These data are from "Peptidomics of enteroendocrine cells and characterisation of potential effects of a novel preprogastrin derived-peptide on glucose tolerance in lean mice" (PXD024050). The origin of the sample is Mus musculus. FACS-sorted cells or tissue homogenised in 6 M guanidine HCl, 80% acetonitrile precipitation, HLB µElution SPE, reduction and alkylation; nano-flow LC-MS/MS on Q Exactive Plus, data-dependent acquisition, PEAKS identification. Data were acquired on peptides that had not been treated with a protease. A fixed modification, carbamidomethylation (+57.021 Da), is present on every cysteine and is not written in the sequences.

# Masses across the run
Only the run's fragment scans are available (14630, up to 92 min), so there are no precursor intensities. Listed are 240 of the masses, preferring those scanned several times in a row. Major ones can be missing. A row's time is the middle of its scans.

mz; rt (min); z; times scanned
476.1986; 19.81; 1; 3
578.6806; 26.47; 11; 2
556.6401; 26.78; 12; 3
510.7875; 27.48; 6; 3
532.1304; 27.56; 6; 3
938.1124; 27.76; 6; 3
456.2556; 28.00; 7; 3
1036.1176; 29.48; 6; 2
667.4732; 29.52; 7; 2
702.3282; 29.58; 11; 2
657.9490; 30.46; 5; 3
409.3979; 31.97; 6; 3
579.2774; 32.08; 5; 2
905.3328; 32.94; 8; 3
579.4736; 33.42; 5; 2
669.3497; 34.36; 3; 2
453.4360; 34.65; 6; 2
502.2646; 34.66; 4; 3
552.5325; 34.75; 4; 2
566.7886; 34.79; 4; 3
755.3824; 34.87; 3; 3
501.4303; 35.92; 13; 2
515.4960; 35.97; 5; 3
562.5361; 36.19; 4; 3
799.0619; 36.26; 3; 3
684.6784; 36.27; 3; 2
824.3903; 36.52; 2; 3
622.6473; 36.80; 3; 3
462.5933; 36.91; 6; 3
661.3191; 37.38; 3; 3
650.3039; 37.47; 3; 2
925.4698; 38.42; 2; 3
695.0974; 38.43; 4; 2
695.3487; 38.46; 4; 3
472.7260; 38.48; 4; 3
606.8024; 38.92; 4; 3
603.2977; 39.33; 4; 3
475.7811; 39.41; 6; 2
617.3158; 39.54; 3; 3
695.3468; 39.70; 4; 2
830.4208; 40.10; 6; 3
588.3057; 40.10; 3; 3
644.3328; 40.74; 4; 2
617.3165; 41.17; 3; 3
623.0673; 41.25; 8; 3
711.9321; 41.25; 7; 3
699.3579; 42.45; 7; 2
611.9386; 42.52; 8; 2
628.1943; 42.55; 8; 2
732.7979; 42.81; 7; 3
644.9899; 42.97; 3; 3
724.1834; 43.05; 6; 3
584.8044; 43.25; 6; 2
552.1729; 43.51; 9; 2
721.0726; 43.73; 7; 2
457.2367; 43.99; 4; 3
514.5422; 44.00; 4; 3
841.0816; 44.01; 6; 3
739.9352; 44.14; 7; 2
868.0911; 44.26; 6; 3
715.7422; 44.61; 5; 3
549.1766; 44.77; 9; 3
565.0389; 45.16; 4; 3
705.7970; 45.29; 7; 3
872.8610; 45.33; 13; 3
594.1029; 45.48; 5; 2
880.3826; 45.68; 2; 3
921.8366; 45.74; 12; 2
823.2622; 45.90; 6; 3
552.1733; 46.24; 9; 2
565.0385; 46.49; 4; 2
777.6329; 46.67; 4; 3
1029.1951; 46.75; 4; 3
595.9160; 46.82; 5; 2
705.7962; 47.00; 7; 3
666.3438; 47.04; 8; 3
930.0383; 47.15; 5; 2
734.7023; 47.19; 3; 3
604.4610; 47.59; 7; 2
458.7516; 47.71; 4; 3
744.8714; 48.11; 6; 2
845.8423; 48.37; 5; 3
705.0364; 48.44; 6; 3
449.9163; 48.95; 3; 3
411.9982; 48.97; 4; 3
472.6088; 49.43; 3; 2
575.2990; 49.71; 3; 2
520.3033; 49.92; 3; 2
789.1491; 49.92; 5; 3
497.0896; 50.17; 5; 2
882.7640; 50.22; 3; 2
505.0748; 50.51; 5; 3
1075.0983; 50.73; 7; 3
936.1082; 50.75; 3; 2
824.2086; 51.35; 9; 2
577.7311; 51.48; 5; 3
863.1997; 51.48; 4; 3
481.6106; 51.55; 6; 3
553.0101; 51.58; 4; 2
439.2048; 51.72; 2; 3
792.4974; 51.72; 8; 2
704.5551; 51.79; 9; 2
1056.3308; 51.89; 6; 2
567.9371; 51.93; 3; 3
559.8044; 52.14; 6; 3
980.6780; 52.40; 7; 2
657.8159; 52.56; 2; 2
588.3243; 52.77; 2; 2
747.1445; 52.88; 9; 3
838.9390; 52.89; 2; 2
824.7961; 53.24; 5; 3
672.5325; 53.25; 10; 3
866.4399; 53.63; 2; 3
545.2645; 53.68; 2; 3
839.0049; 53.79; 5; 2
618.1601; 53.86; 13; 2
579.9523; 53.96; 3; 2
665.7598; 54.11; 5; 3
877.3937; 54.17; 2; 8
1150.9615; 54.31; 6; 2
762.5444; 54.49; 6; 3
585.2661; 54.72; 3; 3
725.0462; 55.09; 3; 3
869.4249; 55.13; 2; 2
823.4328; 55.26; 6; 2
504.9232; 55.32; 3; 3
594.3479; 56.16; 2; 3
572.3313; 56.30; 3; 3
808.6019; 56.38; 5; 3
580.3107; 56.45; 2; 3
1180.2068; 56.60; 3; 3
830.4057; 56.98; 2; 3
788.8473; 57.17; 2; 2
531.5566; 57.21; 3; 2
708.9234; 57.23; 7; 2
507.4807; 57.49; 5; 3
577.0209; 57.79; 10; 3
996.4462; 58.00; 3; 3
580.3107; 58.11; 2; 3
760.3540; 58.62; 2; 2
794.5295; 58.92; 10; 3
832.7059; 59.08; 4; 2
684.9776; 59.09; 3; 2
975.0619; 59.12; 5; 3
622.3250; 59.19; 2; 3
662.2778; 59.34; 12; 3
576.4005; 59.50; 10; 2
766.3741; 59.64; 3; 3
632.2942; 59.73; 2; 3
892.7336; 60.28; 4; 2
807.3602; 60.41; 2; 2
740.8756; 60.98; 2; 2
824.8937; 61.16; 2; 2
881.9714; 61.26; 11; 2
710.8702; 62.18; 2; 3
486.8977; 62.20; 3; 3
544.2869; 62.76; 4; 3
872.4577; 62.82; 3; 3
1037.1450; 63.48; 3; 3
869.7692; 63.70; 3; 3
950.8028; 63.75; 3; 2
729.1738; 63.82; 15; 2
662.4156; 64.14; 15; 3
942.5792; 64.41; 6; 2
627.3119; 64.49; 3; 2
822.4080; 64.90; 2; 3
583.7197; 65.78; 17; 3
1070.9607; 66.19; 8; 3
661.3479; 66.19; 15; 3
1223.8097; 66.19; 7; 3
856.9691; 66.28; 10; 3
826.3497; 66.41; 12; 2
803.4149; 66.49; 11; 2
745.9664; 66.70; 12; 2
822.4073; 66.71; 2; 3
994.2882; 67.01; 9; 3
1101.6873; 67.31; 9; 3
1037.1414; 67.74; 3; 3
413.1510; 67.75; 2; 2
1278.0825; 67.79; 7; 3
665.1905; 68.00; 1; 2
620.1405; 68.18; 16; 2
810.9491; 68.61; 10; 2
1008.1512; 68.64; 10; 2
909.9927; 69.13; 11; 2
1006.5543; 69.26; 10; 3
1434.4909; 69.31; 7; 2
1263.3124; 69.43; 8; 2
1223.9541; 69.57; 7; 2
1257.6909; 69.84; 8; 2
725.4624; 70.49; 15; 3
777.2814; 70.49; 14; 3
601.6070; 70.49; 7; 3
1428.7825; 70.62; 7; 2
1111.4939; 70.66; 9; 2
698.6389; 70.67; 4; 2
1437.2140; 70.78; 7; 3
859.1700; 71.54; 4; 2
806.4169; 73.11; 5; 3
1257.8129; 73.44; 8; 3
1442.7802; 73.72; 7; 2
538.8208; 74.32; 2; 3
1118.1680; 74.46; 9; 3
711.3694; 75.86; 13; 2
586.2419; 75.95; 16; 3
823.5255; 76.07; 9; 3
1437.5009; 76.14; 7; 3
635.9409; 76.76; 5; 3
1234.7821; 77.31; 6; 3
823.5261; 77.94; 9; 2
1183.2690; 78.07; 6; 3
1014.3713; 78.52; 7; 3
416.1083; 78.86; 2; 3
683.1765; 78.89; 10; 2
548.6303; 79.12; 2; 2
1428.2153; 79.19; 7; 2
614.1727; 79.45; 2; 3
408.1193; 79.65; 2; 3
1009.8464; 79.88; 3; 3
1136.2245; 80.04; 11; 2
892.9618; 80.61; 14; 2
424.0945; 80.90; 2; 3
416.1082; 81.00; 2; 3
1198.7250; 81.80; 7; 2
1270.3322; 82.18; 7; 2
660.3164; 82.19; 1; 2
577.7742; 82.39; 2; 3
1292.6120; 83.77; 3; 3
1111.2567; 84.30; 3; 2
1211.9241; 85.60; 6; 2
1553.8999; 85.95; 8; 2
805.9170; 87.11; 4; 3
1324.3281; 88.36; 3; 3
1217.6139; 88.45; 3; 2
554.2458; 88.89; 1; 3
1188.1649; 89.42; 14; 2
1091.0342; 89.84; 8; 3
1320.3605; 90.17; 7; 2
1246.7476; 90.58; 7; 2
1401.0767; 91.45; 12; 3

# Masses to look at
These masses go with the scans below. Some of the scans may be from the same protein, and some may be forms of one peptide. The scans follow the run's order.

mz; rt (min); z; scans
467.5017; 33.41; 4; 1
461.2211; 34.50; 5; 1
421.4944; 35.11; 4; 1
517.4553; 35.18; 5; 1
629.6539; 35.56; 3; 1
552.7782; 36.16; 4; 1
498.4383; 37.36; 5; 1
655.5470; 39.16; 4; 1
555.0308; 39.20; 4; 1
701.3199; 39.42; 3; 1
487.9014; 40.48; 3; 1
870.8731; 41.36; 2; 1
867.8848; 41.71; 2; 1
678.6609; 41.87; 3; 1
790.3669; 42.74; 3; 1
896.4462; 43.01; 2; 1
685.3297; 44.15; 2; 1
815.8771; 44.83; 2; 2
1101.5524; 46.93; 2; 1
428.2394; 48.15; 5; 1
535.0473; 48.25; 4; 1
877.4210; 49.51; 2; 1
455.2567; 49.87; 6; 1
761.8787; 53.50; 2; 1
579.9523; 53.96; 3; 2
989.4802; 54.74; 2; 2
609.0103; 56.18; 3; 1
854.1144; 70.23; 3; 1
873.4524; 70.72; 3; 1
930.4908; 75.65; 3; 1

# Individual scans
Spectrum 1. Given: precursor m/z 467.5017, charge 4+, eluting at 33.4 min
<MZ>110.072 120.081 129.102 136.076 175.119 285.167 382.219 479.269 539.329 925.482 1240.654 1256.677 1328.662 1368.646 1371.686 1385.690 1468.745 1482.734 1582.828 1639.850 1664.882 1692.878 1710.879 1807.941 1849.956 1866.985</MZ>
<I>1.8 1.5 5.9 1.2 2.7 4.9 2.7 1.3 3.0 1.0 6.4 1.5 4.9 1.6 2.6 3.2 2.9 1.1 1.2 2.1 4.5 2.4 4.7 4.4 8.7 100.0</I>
What each peak is: 175.12 y1 +R; 539.33 y5; 1582.83 y14; 1639.85 y15 +G; 1710.88 y16 +A; 285.17 b3 +RAG; 382.22 b4 +P; 479.27 b5 +P; 1328.66 b12; 1385.69 b13 +G; 1482.73 b14 +P; 1692.88 b16 +PL; 1240.65 y11-NH3; 1371.69 y12-NH3; 1468.75 y13-NH3; 1368.65 b13-NH3; 1664.88 a16; 1866.99 precursor; 120.08 F immonium
Sequence: RAGPPMGSRFRDGPPLR
Confidence: confident

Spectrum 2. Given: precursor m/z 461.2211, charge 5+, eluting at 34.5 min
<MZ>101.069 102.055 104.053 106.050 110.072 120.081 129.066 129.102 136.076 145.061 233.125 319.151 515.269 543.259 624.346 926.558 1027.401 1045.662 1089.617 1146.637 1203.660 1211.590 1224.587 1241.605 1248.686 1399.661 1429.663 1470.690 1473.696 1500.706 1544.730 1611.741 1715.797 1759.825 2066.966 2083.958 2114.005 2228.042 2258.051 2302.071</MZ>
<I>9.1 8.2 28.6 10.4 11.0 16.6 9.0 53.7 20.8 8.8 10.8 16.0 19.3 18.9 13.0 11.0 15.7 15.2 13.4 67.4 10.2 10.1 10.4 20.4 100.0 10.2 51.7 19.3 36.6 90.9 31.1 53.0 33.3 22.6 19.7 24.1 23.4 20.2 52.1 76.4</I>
What each peak is: -
Sequence: no reliable match

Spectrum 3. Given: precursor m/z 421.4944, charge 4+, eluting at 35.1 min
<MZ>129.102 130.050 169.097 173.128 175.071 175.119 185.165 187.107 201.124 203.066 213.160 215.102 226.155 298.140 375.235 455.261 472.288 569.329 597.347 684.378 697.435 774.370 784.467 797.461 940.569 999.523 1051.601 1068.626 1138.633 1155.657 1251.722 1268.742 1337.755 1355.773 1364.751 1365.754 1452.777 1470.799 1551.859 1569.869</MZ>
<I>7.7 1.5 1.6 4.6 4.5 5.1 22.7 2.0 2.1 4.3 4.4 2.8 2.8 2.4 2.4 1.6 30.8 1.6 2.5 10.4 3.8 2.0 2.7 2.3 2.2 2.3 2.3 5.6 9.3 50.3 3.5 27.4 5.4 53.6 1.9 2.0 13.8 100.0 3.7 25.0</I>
What each peak is: 175.12 y1 +R; 375.24 y3 +SL; 472.29 y4 +P; 697.44 y6 +PK; 784.47 y7 +S; 940.57 y8 +R; 1068.63 y9 +Q; 1155.66 y10 +S; 1268.74 y11 +L; 1355.77 y12 +S; 1470.80 y13 +D; 1569.87 y14 +V; 213.16 b2 +LV; 455.26 y4-NH3; 1051.60 y9-NH3; 1138.63 y10-NH3; 569.33 y10-H2O++; 1251.72 y11-NH3; 1337.76 y12-H2O; 1452.78 y13-H2O; 1551.86 y14-H2O; 185.17 a2; 173.13 int. SL-CO; 175.07 int. DS-CO; 187.11 int. VD-CO; 201.12 int. SL; 203.07 int. DS; 215.10 int. VD; 226.16 int. PK
Sequence: LVDSLSQRSPKPSLR
Confidence: confident

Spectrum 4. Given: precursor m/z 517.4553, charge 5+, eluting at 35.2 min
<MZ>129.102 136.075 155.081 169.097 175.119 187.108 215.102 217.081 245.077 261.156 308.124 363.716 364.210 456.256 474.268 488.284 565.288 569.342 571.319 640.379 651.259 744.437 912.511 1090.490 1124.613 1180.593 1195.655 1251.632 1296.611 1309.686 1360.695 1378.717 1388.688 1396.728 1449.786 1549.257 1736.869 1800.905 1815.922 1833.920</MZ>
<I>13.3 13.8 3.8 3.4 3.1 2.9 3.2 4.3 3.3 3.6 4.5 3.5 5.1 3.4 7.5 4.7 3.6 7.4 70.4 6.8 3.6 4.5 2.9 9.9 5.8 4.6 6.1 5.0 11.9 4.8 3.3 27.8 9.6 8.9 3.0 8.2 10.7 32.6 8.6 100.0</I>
What each peak is: 261.16 y3 +GGK; 488.28 y5 +VQ; 744.44 y7 +QK; 1180.59 y11; 1251.63 y12 +A; 1388.69 y13 +H; 1736.87 y16 +GYK; 1833.92 y17 +P; 215.10 b2 +VD; 651.26 b6; 129.10 y1-H2O; 364.21 y7-NH3++; 1815.92 y17-H2O; 187.11 a2; 155.08 int. PG; 217.08 int. ES; 245.08 int. DE; 308.12 int. SGY; 136.08 Y immonium
Sequence: VDESGYVPGYKHAGTYDQKVQGGK
Confidence: probable

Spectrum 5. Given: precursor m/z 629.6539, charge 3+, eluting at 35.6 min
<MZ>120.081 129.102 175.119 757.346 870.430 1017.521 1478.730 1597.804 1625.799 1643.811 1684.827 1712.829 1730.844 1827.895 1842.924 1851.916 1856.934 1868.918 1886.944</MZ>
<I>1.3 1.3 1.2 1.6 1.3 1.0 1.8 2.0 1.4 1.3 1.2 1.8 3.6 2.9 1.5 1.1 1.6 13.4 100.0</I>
What each peak is: 175.12 y1 +R; 757.35 y7; 870.43 y8 +I; 1643.81 y16; 1730.84 y17 +S; 1017.52 b10; 1478.73 b15; 1625.80 b16 +F; 1712.83 b17 +S; 1597.80 a16; 1684.83 a17; 1886.94 precursor; 120.08 F immonium
Sequence: RSFTSGPGARISSSSFSR
Confidence: probable

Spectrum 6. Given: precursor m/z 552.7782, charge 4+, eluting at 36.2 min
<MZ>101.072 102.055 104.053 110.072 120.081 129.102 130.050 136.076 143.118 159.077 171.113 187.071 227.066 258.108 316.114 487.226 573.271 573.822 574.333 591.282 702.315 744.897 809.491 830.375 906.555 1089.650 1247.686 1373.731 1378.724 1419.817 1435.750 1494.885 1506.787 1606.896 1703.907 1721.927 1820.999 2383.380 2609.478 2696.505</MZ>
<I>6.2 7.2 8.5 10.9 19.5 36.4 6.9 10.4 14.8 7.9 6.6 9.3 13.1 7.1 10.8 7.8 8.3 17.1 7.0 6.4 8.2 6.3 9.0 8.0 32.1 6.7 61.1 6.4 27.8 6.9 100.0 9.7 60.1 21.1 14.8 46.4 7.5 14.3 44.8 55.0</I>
What each peak is: 1435.75 y12; 1506.79 y13 +A; 258.11 b3 +GAE; 702.32 b7; 744.90 y13-H2O++; 101.07 a2; 102.06 E immonium; 104.05 M immonium; 110.07 H immonium; 120.08 F immonium
Sequence: GAEEMALATHHPSAFDRVLR
Confidence: possible

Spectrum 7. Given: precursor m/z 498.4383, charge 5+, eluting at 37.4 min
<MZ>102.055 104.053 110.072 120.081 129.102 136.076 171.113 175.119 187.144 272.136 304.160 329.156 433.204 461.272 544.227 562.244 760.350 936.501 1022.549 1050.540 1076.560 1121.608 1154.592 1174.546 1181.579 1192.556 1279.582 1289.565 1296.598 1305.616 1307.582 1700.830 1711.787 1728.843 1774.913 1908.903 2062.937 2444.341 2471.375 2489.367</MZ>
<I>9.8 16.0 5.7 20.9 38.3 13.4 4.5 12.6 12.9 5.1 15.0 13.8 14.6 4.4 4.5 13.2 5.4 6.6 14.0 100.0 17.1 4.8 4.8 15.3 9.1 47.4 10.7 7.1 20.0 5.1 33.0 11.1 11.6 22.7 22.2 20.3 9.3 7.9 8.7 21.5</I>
What each peak is: 175.12 y1 +R; 304.16 y2 +E; 433.20 y3 +E; 562.24 y4 +E; 760.35 y6 +PT; 1192.56 y9 +FRE; 1307.58 y10 +D; 2062.94 y17; 272.14 b2 +RD; 329.16 b3 +G; 936.50 b9; 1050.54 b10 +N; 1181.58 b11 +M; 1296.60 b12 +D; 544.23 y4-H2O; 1174.55 y9-H2O; 1289.57 y10-H2O; 1279.58 b12-NH3; 1711.79 b15-NH3; 1908.90 b17-H2O; 1022.55 a10; 102.06 E immonium; 104.05 M immonium; 120.08 F immonium
Sequence: RDGPPLRGSNMDFREPTEEER
Confidence: confident

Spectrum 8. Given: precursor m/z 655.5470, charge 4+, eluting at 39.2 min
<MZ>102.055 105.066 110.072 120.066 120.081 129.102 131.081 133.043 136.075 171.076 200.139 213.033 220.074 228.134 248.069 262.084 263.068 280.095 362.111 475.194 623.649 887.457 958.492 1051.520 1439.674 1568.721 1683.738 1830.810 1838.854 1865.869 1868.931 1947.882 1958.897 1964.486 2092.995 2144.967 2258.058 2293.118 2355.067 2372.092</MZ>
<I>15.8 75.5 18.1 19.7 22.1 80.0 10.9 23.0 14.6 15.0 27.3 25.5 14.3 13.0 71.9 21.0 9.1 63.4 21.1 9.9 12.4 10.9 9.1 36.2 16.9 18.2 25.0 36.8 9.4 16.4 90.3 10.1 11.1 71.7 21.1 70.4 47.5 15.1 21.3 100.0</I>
What each peak is: 120.07 y1 +T; 280.10 y2 +C; 1051.52 y9; 1439.67 y13; 1568.72 y14 +E; 1683.74 y15 +D; 1830.81 y16 +F; 1958.90 y17 +K; 2144.97 y19 +GE; 2258.06 y20 +L; 2372.09 y21 +N; 248.07 b2 +SC; 362.11 b3 +N; 475.19 b4 +L; 102.06 y1-H2O; 262.08 y2-H2O; 2355.07 y21-NH3; 220.07 a2; 200.14 int. NL-CO; 228.13 int. NL; 120.08 F immonium; 133.04 C(cam) immonium
Sequence: SCNLGEKFDETTADGRKTETVCT
Confidence: confident

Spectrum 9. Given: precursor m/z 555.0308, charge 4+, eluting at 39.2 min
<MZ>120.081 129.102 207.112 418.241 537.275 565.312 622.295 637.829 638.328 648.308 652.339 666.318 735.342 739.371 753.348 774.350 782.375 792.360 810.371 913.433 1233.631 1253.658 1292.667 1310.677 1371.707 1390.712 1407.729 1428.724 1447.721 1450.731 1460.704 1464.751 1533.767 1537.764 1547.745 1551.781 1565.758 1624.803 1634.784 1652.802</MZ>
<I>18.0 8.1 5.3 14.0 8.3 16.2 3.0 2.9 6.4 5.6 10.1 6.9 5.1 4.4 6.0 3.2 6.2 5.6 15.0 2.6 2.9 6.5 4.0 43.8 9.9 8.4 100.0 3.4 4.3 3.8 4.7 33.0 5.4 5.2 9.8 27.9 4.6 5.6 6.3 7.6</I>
What each peak is: 418.24 y4; 565.31 y5 +F; 652.34 y6 +S; 739.37 y7 +S; 913.43 y9 +SS; 1253.66 y12 +ARI; 1310.68 y13 +G; 1407.73 y14 +P; 1464.75 y15 +G; 1551.78 y16 +S; 666.32 b6; 753.35 b7 +S; 810.37 b8 +G; 1565.76 b16; 1652.80 b17 +S; 1292.67 y13-H2O; 1390.71 y14-NH3; 1447.72 y15-NH3; 1533.77 y16-H2O; 648.31 b6-H2O; 735.34 b7-H2O; 792.36 b8-H2O; 1547.75 b16-H2O; 1634.78 b17-H2O; 638.33 a6; 782.38 a8; 1537.76 a16; 1624.80 a17; 120.08 F immonium
Sequence: SSRSFTSGPGARISSSSFSRVG
Confidence: probable

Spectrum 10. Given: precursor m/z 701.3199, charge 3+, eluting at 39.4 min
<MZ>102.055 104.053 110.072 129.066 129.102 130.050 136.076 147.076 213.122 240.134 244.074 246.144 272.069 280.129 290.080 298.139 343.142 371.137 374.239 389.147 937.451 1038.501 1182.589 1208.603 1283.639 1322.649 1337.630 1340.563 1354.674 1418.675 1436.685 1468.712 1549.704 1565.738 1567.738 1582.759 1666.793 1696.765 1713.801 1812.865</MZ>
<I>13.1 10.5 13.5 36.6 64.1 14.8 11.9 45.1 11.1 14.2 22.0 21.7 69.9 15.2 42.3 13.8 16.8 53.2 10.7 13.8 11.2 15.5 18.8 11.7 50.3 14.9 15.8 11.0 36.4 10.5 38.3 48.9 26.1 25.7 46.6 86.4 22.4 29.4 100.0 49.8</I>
What each peak is: 147.08 y1 +Q; 246.14 y2 +V; 374.24 y3 +K; 1182.59 y9; 1283.64 y10 +T; 1354.67 y11 +A; 1468.71 y12 +N; 1582.76 y13 +N; 1713.80 y14 +M; 1812.87 y15 +V; 290.08 b2 +EC; 389.15 b3 +V; 129.07 y1-H2O; 130.05 y1-NH3; 1565.74 y13-NH3; 1696.77 y14-NH3; 272.07 b2-H2O; 371.14 b3-H2O; 102.06 a1; 104.05 M immonium; 136.08 Y immonium
Sequence: ECVMNNATCTRVYEKVQ
Confidence: confident

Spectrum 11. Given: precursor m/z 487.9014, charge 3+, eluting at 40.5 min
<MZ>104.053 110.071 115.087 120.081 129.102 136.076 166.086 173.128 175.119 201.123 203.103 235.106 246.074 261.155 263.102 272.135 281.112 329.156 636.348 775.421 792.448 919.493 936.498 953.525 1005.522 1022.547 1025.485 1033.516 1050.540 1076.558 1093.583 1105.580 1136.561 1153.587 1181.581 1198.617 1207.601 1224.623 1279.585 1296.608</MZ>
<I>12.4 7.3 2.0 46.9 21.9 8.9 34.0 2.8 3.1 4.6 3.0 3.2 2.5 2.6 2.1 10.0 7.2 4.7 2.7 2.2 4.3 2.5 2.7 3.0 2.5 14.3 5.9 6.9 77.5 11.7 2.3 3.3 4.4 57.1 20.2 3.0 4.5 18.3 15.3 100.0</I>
Relative to scan 7, the neutral mass is about 1026.47 Da lighter. The peaks in common include scan 7's b2, b3, b9, b10, b11 and b12. Shifted by that mass: scan 7's y9 to 166.09 (y1 here), y10 to 281.11 (y2 here).
What each peak is: 166.09 y1 +F; 281.11 y2 +D; 272.14 b2 +RD; 329.16 b3 +G; 636.35 b6 +PPL; 792.45 b7 +R; 936.50 b9 +GS; 1050.54 b10 +N; 1181.58 b11 +M; 1296.61 b12 +D; 263.10 y2-H2O; 775.42 b7-NH3; 1033.52 b10-NH3; 1279.59 b12-NH3; 1022.55 a10; 1153.59 a11; 104.05 M immonium; 120.08 F immonium
Sequence: RDGPPLRGSNMDF
Confidence: confident

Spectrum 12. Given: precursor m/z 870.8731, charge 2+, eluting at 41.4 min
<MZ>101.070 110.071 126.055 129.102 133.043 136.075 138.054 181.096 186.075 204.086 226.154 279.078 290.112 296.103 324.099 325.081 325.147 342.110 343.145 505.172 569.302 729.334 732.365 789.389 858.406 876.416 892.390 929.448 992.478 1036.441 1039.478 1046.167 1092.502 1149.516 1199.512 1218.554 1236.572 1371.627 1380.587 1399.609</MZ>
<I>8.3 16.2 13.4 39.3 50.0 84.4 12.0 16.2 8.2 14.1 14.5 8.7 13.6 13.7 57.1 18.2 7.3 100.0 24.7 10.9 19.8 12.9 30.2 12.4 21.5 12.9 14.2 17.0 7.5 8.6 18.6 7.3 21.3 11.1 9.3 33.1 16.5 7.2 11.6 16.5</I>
What each peak is: 342.11 y2 +CY; 505.17 y3 +Y; 1380.59 y12; 858.41 b8; 929.45 b9 +A; 1092.50 b10 +Y; 1149.52 b11 +G; 1236.57 b12 +S; 1399.61 b13 +Y; 324.10 y2-H2O; 343.15 b3-H2O; 1218.55 b12-H2O; 1371.63 a13; 226.15 int. PK; 569.30 int. PKGSQA; 101.07 Q immonium; 133.04 C(cam) immonium; 136.08 Y immonium
Sequence: ISCPKGSQAYGSYCY
Confidence: confident

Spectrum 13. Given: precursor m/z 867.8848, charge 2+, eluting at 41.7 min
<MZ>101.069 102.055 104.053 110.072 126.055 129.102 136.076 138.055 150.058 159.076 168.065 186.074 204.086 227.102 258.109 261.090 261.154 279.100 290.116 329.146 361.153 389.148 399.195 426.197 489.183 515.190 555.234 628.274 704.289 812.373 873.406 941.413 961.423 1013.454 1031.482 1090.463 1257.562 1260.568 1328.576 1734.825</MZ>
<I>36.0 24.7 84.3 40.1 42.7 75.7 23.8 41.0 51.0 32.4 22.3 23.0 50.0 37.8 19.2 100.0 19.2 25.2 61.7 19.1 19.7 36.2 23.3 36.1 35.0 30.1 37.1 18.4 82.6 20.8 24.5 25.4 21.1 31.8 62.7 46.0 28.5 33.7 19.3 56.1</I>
What each peak is: 150.06 y1 +M; 279.10 y2 +E; 704.29 y6; 961.42 y8 +KE; 1090.46 y9 +E; 1260.57 y11 +GI; 159.08 b2 +SA; 290.12 b3 +M; 361.15 b4 +A; 1031.48 b10; 1257.56 b12 +PE; 261.09 y2-H2O; 389.15 y3-H2O; 515.19 b6-NH3; 628.27 b7-NH3; 1013.45 b10-H2O; 227.10 int. EP; 258.11 int. QE; 329.15 int. EAQ; 426.20 int. PEAQ; 101.07 Q immonium; 102.06 E immonium; 104.05 M immonium
Sequence: SAMANGIEKEPEAQEM
Confidence: confident

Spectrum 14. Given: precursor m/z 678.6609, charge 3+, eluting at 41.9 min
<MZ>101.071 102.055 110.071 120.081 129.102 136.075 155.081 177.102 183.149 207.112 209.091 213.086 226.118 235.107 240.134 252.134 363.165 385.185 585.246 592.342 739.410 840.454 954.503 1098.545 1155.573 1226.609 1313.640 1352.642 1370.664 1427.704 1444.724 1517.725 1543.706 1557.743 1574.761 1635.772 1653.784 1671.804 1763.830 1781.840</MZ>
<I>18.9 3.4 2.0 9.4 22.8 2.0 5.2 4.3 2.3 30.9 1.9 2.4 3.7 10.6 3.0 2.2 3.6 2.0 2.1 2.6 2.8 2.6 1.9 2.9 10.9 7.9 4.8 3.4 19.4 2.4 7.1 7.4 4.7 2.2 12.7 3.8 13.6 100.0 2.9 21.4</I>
What each peak is: 592.34 y5; 739.41 y6 +F; 840.45 y7 +T; 954.50 y8 +N; 1098.55 y10 +GS; 1155.57 y11 +G; 1226.61 y12 +A; 1313.64 y13 +S; 1370.66 y14 +G; 1517.73 y15 +F; 1574.76 y16 +G; 1671.80 y17 +P; 235.11 b2 +SF; 363.17 b3 +Q; 129.10 y1-H2O; 1352.64 y14-H2O; 1653.78 y17-H2O; 1781.84 y18-H2O; 207.11 a2; 155.08 int. PG; 226.12 int. QP; 101.07 Q immonium; 120.08 F immonium
Sequence: SFQPGFGSAGGSNTFSRTTK
Confidence: confident

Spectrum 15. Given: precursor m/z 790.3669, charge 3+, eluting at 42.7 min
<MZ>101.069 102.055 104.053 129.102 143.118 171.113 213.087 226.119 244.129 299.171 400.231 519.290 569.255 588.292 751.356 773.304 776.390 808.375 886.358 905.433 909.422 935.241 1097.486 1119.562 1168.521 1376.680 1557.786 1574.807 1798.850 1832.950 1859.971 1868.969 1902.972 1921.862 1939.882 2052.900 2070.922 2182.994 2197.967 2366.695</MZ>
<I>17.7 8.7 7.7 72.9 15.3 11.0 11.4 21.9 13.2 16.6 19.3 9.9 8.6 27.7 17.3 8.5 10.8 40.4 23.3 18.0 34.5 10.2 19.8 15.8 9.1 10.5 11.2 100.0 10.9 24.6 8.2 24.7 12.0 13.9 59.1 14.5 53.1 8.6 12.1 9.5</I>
What each peak is: 400.23 y3 +PRQ; 751.36 y6 +YGM; 808.38 y7 +G; 909.42 y8 +T; 1097.49 y10 +GM; 1168.52 y11 +A; 1939.88 y19; 2070.92 y20 +M; 171.11 b2 +GL; 299.17 b3 +Q; 1921.86 y19-H2O; 2052.90 y20-H2O; 143.12 a2; 104.05 M immonium
Sequence: GLQMGTNRGASQAGMTGYGMPRQ
Confidence: probable

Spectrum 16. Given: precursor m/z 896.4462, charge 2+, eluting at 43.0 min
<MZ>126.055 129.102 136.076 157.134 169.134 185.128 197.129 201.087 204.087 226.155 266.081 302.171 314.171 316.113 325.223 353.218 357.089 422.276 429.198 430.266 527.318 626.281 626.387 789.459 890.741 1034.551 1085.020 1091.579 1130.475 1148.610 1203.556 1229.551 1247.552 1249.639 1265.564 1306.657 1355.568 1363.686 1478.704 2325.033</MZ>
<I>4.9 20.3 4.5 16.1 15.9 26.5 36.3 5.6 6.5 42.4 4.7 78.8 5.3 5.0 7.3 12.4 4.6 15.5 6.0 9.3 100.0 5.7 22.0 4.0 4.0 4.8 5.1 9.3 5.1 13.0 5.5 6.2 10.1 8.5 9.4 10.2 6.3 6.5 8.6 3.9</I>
What each peak is: 302.17 y3 +PVS; 430.27 y4 +K; 527.32 y5 +P; 626.39 y6 +V; 1034.55 y10; 1091.58 y11 +G; 1249.64 y13 +TG; 1306.66 y14 +G; 1363.69 y15 +G; 1478.70 y16 +D; 185.13 b2 +LA; 314.17 b3 +E; 429.20 b4 +D; 1265.56 b14; 626.28 b7-H2O; 1247.55 b14-H2O; 157.13 a2; 169.13 int. VP-CO; 197.13 int. VP; 201.09 int. AE; 226.16 int. PK; 316.11 int. AED; 325.22 int. VPK; 422.28 int. VPKP; 136.08 Y immonium
Sequence: LAEDGGTGGGSTYVPKPVS
Confidence: confident

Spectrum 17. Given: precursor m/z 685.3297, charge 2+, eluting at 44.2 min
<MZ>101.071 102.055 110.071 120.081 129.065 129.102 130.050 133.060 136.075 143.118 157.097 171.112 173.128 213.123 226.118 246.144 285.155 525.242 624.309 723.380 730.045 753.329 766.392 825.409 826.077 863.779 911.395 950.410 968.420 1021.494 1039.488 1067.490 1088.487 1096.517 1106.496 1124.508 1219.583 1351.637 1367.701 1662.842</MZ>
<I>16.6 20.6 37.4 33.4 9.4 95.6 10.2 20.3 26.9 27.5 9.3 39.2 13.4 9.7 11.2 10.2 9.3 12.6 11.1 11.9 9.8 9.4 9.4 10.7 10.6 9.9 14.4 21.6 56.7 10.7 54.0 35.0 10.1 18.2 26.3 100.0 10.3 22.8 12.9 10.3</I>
What each peak is: 133.06 y2 +GG; 246.14 y3 +L; 753.33 b7; 911.40 b9 +GT; 968.42 b10 +G; 1067.49 b11 +V; 1124.51 b12 +G; 285.16 y4-H2O; 950.41 b10-H2O; 525.24 b11-H2O++; 1106.50 b12-H2O; 1219.58 b13-H2O; 1039.49 a11; 1096.52 a12; 120.08 F immonium
Sequence: SSFRGSMGTGVGLGG
Confidence: probable

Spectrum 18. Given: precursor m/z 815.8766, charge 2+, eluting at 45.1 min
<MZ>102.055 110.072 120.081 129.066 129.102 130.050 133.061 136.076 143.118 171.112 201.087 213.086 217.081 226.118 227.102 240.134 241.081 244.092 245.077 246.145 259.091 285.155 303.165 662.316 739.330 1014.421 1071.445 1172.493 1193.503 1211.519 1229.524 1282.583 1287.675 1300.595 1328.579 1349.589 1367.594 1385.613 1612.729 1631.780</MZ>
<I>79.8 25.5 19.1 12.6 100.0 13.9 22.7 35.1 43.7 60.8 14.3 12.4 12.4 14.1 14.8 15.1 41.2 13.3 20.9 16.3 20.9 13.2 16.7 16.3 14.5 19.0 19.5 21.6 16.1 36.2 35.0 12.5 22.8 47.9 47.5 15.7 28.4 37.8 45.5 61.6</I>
Against scan 17, the neutral mass is about 261.09 Da heavier. Shared peaks include scan 17's y2 and y3. Moved by the same mass: that scan's b7 to 1014.42 (b10 here), b9 to 1172.49 (b12 here), b10 to 1229.52 (b13 here), b11 to 1328.58 (b14 here), b12 to 1385.61 (b15 here).
What each peak is: 133.06 y2 +GG; 246.15 y3 +L; 303.17 y4 +G; 739.33 b7; 1014.42 b10 +GSM; 1071.45 b11 +G; 1172.49 b12 +T; 1229.52 b13 +G; 1328.58 b14 +V; 1385.61 b15 +G; 285.16 y4-H2O; 244.09 b3-H2O; 1211.52 b13-H2O; 1367.59 b15-H2O; 1300.60 a14; 120.08 F immonium
Sequence: SSSSSFRGSMGTGVGLGG
Confidence: probable

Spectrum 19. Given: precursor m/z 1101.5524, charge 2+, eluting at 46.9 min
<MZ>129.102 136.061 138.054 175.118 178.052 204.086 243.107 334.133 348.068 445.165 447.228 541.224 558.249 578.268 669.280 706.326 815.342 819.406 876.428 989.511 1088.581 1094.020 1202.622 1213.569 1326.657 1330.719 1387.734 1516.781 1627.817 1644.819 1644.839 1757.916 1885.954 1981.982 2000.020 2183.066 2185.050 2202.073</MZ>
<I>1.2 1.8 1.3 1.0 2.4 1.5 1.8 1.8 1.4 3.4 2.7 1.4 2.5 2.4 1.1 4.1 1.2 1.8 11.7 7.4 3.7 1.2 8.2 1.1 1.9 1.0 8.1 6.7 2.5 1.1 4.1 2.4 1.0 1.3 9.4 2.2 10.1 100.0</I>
What each peak is: 175.12 y1 +R; 447.23 y4 +GTN; 578.27 y5 +M; 706.33 y6 +Q; 819.41 y7 +L; 876.43 y8 +G; 989.51 y9 +I; 1088.58 y10 +V; 1202.62 y11 +N; 1330.72 y12 +K; 1387.73 y13 +G; 1516.78 y14 +E; 1644.84 y15 +Q; 1757.92 y16 +L; 2000.02 y18 +NQ; 445.17 b4; 558.25 b5 +L; 815.34 b7 +QE; 1213.57 b11; 1326.66 b12 +I; 1627.82 y15-NH3; 541.22 b5-NH3; 669.28 b6-NH3; 2202.07 precursor; 243.11 int. NQ
Sequence: SDNQLQEGKNVIGLQMGTNR
Confidence: confident

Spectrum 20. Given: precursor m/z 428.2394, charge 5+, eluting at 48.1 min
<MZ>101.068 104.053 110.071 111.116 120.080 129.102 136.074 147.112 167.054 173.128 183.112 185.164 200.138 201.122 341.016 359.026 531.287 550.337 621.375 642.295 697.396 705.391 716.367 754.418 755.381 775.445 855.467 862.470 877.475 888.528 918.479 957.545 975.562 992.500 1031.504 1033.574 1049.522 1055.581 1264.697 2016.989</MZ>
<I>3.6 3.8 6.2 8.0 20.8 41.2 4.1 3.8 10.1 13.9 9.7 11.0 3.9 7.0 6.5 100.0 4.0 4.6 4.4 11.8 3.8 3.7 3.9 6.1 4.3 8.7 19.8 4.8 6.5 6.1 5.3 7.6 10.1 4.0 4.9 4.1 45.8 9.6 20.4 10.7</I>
What each peak is: 705.39 y6; 877.48 y8 +TA; 992.50 y9 +D; 1049.52 y10 +G; 621.38 b5; 775.45 b7 +PG; 888.53 b8 +L; 975.56 b9 +S; 1031.50 y10-H2O; 957.55 b9-H2O; 104.05 M immonium; 110.07 H immonium
Sequence: IKIEHPGLSIGDTAKKLGEM
Confidence: probable

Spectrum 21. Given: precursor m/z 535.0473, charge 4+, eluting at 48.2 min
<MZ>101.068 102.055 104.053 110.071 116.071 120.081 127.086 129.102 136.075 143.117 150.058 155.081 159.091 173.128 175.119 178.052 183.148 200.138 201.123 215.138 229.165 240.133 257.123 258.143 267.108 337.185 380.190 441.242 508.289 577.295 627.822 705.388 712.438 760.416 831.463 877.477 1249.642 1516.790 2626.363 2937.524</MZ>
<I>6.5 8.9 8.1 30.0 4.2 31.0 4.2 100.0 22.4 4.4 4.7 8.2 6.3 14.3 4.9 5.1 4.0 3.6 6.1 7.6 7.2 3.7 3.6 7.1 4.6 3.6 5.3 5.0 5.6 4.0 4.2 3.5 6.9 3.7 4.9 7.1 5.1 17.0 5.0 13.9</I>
What each peak is: 150.06 y1 +M; 577.30 y5; 705.39 y6 +K; 877.48 y8 +TA; 1249.64 y12; 1516.79 y15 +PGL; 102.06 E immonium; 104.05 M immonium; 110.07 H immonium
Sequence: IKIEHPGLSIGDTAKKLGEM
Confidence: probable

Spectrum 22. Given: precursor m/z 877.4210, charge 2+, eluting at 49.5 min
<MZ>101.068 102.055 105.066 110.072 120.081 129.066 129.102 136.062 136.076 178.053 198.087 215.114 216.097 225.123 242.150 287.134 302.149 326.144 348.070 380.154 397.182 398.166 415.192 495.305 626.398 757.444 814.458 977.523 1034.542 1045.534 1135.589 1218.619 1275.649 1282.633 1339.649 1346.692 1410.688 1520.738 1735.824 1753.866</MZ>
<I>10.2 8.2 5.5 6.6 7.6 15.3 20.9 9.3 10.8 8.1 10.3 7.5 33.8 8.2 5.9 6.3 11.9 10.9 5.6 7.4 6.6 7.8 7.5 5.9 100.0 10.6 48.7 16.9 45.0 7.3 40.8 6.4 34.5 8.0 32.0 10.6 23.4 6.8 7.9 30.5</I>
What each peak is: 626.40 y5; 757.44 y6 +M; 814.46 y7 +G; 977.52 y8 +Y; 1034.54 y9 +G; 1135.59 y10 +T; 1282.63 y11 +M(ox); 1339.65 y12 +G; 1410.69 y13 +A; 129.07 b2 +GA; 216.10 b3 +S; 415.19 b5 +QA; 1275.65 y12-CH4SO; 1346.69 y13-CH4SO; 1520.74 y14-H2O; 198.09 b3-H2O; 326.14 b4-H2O; 397.18 b5-H2O; 398.17 b5-NH3; 242.15 int. QI; 287.13 int. ASQ; 495.31 int. PRQI; 136.08 Y immonium
Sequence: GASQAGM(ox)TGYGMPRQIL
Confidence: confident

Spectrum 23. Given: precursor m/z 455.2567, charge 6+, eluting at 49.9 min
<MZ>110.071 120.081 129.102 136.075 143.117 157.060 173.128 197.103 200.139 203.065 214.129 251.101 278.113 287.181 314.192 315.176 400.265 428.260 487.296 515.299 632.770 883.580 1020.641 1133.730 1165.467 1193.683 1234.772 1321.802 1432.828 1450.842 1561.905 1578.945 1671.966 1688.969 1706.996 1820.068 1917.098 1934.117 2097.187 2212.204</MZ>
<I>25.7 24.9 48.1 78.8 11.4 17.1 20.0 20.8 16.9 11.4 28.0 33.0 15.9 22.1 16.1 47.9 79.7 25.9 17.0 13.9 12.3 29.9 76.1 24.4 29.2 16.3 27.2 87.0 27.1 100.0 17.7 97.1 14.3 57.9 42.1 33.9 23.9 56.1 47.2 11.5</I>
What each peak is: 883.58 y8; 1020.64 y9 +H; 1133.73 y10 +L; 1234.77 y11 +T; 1321.80 y12 +S; 1450.84 y13 +E; 1578.95 y14 +K; 1707.00 y15 +Q; 1820.07 y16 +I; 1934.12 y17 +N; 2097.19 y18 +Y; 2212.20 y19 +D; 214.13 b2 +GR; 315.18 b3 +T; 428.26 b4 +L; 1432.83 y13-H2O; 1561.91 y14-NH3; 1688.97 y15-H2O; 1917.10 y17-NH3; 197.10 b2-NH3; 287.18 a3; 400.27 a4; 203.07 int. SD; 278.11 int. YN; 110.07 H immonium; 136.08 Y immonium
Sequence: GRTLSDYNIQKESTLHLVLRLRGG
Confidence: confident

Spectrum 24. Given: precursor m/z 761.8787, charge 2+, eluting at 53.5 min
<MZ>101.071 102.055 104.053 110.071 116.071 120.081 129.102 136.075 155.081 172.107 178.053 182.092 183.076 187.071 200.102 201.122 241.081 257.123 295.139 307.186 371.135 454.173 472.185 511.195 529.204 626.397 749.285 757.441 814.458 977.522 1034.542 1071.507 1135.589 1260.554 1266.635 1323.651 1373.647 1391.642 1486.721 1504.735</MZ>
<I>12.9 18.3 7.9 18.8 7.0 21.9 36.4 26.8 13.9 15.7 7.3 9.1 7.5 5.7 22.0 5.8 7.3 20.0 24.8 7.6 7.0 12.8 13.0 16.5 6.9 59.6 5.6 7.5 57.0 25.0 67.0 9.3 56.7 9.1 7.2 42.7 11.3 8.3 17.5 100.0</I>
Against scan 22, this peptide measures about 231.08 Da lighter. Recurring here: scan 22's y5, y6, y7, y8, y9 and y10.
What each peak is: 626.40 y5; 757.44 y6 +M; 814.46 y7 +G; 977.52 y8 +Y; 1034.54 y9 +G; 1135.59 y10 +T; 1266.64 y11 +M; 1323.65 y12 +G; 200.10 b2 +QA; 257.12 b3 +G; 1391.64 b13; 182.09 b2-H2O; 183.08 b2-NH3; 371.14 b4-NH3; 472.19 b5-NH3; 529.20 b6-NH3; 749.29 b8-NH3; 1260.55 b12-H2O; 1373.65 b13-H2O; 101.07 a1; 172.11 a2; 104.05 M immonium; 136.08 Y immonium
Sequence: QAGMTGYGMPRQIL
Confidence: confident

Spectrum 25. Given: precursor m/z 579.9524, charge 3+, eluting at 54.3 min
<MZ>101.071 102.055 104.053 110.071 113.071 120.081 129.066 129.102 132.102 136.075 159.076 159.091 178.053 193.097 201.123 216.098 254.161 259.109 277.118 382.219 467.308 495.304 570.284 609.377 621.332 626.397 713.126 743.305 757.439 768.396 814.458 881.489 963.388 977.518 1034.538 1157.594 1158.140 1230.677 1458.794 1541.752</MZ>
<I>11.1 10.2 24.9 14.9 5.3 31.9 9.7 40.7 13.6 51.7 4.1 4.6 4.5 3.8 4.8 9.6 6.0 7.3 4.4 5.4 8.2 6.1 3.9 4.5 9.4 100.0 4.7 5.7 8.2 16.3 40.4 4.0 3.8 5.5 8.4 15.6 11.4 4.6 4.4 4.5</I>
Relative to scan 22, the neutral mass is about 15.99 Da lighter. Recurring here: that scan's b2, b3, y5, y6, y7, y8 and y9.
What each peak is: 132.10 y1 +L; 626.40 y5; 757.44 y6 +M; 814.46 y7 +G; 977.52 y8 +Y; 1034.54 y9 +G; 129.07 b2 +GA; 216.10 b3 +S; 609.38 y5-NH3; 743.31 b9-H2O; 963.39 b11-H2O; 101.07 a2; 159.08 int. AS; 254.16 int. PR; 382.22 int. PRQ; 495.30 int. PRQI; 104.05 M immonium; 136.08 Y immonium
Sequence: GASQAGMTGYGMPRQIL
Confidence: confident

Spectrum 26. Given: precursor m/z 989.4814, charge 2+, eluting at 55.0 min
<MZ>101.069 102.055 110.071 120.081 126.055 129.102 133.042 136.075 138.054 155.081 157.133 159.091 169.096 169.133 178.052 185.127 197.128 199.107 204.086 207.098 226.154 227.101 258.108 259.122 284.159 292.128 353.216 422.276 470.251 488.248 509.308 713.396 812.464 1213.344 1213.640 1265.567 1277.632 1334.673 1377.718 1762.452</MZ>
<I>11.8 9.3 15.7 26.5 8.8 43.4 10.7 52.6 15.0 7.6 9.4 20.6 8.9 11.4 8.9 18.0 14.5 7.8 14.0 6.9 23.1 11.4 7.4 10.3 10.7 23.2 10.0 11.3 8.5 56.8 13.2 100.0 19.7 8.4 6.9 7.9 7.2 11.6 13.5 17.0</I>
Compared with scan 16, the neutral mass is about 186.07 Da heavier. Shared peaks include scan 16's b2 and b14. Shifted by that mass: scan 16's y3 to 488.25 (y4 here), y5 to 713.40 (y6 here), y6 to 812.46 (y7 here).
What each peak is: 292.13 y2 +SW; 488.25 y4 +PV; 713.40 y6 +PK; 812.46 y7 +V; 1334.67 y13; 185.13 b2 +LA; 1265.57 b14; 157.13 a2; 169.13 int. VP-CO; 197.13 int. VP; 226.15 int. PK; 284.16 int. PVS; 422.28 int. VPKP; 509.31 int. PKPVS; 102.06 E immonium; 136.08 Y immonium; 159.09 W immonium
Sequence: LAEDGGTGGGSTYVPKPVSW
Confidence: probable

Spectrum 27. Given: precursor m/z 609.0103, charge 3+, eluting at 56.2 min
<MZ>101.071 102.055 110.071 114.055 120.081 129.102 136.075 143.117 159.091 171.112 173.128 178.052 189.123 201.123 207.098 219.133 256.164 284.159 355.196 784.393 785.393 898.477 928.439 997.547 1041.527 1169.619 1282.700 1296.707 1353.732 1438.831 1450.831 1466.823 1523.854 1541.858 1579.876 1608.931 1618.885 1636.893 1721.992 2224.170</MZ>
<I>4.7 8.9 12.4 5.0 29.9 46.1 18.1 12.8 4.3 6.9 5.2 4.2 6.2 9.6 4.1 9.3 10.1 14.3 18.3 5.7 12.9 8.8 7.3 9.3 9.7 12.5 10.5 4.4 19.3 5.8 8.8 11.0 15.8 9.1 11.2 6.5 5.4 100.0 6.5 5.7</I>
What each peak is: 189.12 y2 +LG; 1541.86 y15; 114.06 b1 +(ac)-A; 284.16 b3 +GI; 355.20 b4 +A; 1450.83 b14; 1579.88 b15 +E; 1636.89 b16 +G; 171.11 y2-H2O; 784.39 y8-H2O; 1523.85 y15-H2O; 1618.89 b16-H2O; 256.16 a3; 102.06 E immonium
Sequence: (ac)-AGIAIKLAKDREAAEGLG
Confidence: probable

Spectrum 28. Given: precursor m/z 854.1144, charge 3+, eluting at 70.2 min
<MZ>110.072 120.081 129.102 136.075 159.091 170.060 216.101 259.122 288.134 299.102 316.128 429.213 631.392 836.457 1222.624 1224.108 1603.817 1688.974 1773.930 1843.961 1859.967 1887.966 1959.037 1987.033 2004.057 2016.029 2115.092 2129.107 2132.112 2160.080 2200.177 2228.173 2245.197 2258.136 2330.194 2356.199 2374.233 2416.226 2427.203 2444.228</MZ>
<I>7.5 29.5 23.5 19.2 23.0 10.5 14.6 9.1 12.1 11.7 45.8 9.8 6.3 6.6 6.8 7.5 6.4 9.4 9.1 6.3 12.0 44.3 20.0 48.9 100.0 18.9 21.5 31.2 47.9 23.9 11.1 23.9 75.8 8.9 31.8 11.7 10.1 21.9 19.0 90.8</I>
What each peak is: 2004.06 y18; 2132.11 y19 +Q; 2245.20 y20 +I; 2374.23 y21 +E; 316.13 b2 +WE; 429.21 b3 +I; 2160.08 b18; 2330.19 b20 +LG; 2444.23 b21 +N; 1222.62 b21++; 1987.03 y18-NH3; 2115.09 y19-NH3; 2228.17 y20-NH3; 2427.20 b21-NH3; 288.13 a2; 2416.23 a21; 120.08 F immonium; 159.09 W immonium
Sequence: WEIQPATFRCVLGRMSVQLGNV-(amid)
Confidence: probable

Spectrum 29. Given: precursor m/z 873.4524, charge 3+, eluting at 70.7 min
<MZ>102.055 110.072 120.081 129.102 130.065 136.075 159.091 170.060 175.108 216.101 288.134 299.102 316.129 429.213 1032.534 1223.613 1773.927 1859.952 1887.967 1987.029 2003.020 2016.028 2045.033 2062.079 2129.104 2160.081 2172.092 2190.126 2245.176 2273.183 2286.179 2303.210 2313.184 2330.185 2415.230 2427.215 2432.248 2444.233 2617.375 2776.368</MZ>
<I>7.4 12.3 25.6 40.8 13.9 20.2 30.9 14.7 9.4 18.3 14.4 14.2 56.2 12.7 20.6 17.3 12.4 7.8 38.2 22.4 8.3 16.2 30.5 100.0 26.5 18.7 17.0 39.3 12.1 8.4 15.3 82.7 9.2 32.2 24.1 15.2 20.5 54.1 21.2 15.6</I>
Compared with scan 28, this peptide measures about 58.01 Da heavier. Recurring here: that scan's b2, b3, b18, b20 and b21. Shifted by that mass: scan 28's y18 to 2062.08 (y19 here), y19 to 2190.13 (y20 here), y20 to 2303.21 (y21 here), y21 to 2432.25 (y22 here).
What each peak is: 175.11 y2 +VG; 2062.08 y19; 2190.13 y20 +Q; 2303.21 y21 +I; 2432.25 y22 +E; 316.13 b2 +WE; 429.21 b3 +I; 2160.08 b18; 2273.18 b19 +L; 2330.19 b20 +G; 2444.23 b21 +N; 2045.03 y19-NH3; 2286.18 y21-NH3; 2415.23 y22-NH3; 2427.22 b21-NH3; 288.13 a2; 2245.18 a19; 102.06 E immonium; 120.08 F immonium; 159.09 W immonium
Sequence: WEIQPATFRCVLGRMSVQLGNVG
Confidence: probable

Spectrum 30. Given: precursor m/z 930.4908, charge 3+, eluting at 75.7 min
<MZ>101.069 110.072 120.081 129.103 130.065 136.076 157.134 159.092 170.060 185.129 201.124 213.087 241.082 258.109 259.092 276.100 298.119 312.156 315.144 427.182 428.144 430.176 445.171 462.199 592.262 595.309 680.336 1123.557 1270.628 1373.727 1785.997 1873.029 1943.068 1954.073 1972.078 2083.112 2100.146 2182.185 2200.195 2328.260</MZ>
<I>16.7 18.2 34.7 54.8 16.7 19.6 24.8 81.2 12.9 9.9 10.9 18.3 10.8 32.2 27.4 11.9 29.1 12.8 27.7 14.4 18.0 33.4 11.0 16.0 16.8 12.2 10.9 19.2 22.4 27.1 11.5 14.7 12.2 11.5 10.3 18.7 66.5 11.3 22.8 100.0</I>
What each peak is: 462.20 y3 +WQE; 1943.07 b17; 2200.20 b20 +ASV; 2328.26 b21 +Q; 258.11 y2-H2O; 259.09 y2-NH3; 445.17 y3-NH3; 595.31 b6-H2O; 2083.11 b19-H2O; 2182.19 b20-H2O; 201.12 a2; 157.13 int. LA-CO; 185.13 int. LA; 213.09 int. DP; 315.14 int. QW; 120.08 F immonium; 159.09 W immonium
Sequence: LDPTSVTLKPMEIRTFLASVQWQE
Confidence: possible

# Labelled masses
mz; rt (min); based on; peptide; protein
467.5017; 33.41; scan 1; RAGPPMGSRFRDGPPLR; Eif4h
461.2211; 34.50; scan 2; not assigned; -
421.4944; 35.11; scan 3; LVDSLSQRSPKPSLR; Septin9
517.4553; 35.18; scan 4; VDESGYVPGYKHAGTYDQKVQGGK; Tppp
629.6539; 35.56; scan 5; RSFTSGPGARISSSSFSR; Krt8 (or a close relative)
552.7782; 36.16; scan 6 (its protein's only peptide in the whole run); GAEEMALATHHPSAFDRVLR (uncertain); Bcl11a, if the peptide is right (rests on one peptide)
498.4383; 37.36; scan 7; RDGPPLRGSNMDFREPTEEER; Eif4h
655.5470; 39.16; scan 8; SCNLGEKFDETTADGRKTETVCT; Fabp5
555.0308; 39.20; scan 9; SSRSFTSGPGARISSSSFSRVG; Krt8 (or a close relative)
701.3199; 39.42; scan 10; ECVMNNATCTRVYEKVQ; Fabp5
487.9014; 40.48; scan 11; RDGPPLRGSNMDF; Eif4h
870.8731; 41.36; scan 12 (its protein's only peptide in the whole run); ISCPKGSQAYGSYCY; Reg3b (rests on one peptide)
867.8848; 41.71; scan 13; SAMANGIEKEPEAQEM; Septin9
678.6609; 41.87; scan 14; SFQPGFGSAGGSNTFSRTTK; Krt8 (or a close relative)
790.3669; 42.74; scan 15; GLQMGTNRGASQAGMTGYGMPRQ; Tagln2
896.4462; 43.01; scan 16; LAEDGGTGGGSTYVPKPVS; Eif4b
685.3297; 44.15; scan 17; SSFRGSMGTGVGLGG; Krt8 (or a close relative)
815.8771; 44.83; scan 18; SSSSSFRGSMGTGVGLGG; Krt8 (or a close relative)
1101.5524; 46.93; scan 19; SDNQLQEGKNVIGLQMGTNR; Tagln2
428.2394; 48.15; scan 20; IKIEHPGLSIGDTAKKLGEM; Hmgb2
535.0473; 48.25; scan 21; IKIEHPGLSIGDTAKKLGEM; Hmgb2
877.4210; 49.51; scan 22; GASQAGM(ox)TGYGMPRQIL; Tagln2
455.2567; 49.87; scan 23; GRTLSDYNIQKESTLHLVLRLRGG; Uba52 (or a close relative)
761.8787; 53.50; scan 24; QAGMTGYGMPRQIL; Tagln2
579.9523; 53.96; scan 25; GASQAGMTGYGMPRQIL; Tagln2
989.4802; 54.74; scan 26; LAEDGGTGGGSTYVPKPVSW; Eif4b
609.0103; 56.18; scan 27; (ac)-AGIAIKLAKDREAAEGLG; Capn2
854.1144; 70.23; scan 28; WEIQPATFRCVLGRMSVQLGNV-(amid); Aspn
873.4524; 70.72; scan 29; WEIQPATFRCVLGRMSVQLGNVG; Aspn
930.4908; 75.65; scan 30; LDPTSVTLKPMEIRTFLASVQWQE (uncertain); Man2b1, if the peptide is right

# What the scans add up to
- Scans 1, 7 and 11: 3 peptides of Eukaryotic translation initiation factor 4H (Eif4h, Q9WUK2). These scans cover residues 175-205 of its 248 residues.
- Scans 3 and 13: 2 peptides of Septin-9 (Septin9, Q80UG5). These scans cover residues 77-91 and 568-583 of its 583 residues.
- Scans 5, 9, 14, 17 and 18: 5 peptides of Keratin, type II cytoskeletal 8 (Krt8, P11679). These scans cover residues 21-60 and 447-466 of its 490 residues.
- Scans 8 and 10: 2 peptides of Fatty acid-binding protein 5 (Fabp5, Q05816). These scans cover residues 66-88 and 119-135 of its 135 residues.
- Scans 15, 19, 22, 24 and 25: 4 peptides of Transgelin-2 (Tagln2, Q9WVA4). These scans cover residues 163-199 of its 199 residues.
- Scans 16 and 26: 2 peptides of Eukaryotic translation initiation factor 4B (Eif4b, Q8BGD9). These scans cover residues 21-40 of its 611 residues.
- Scans 28 and 29: 2 peptides of Asporin (Aspn, Q99MQ4). These scans cover residues 350-372 of its 373 residues.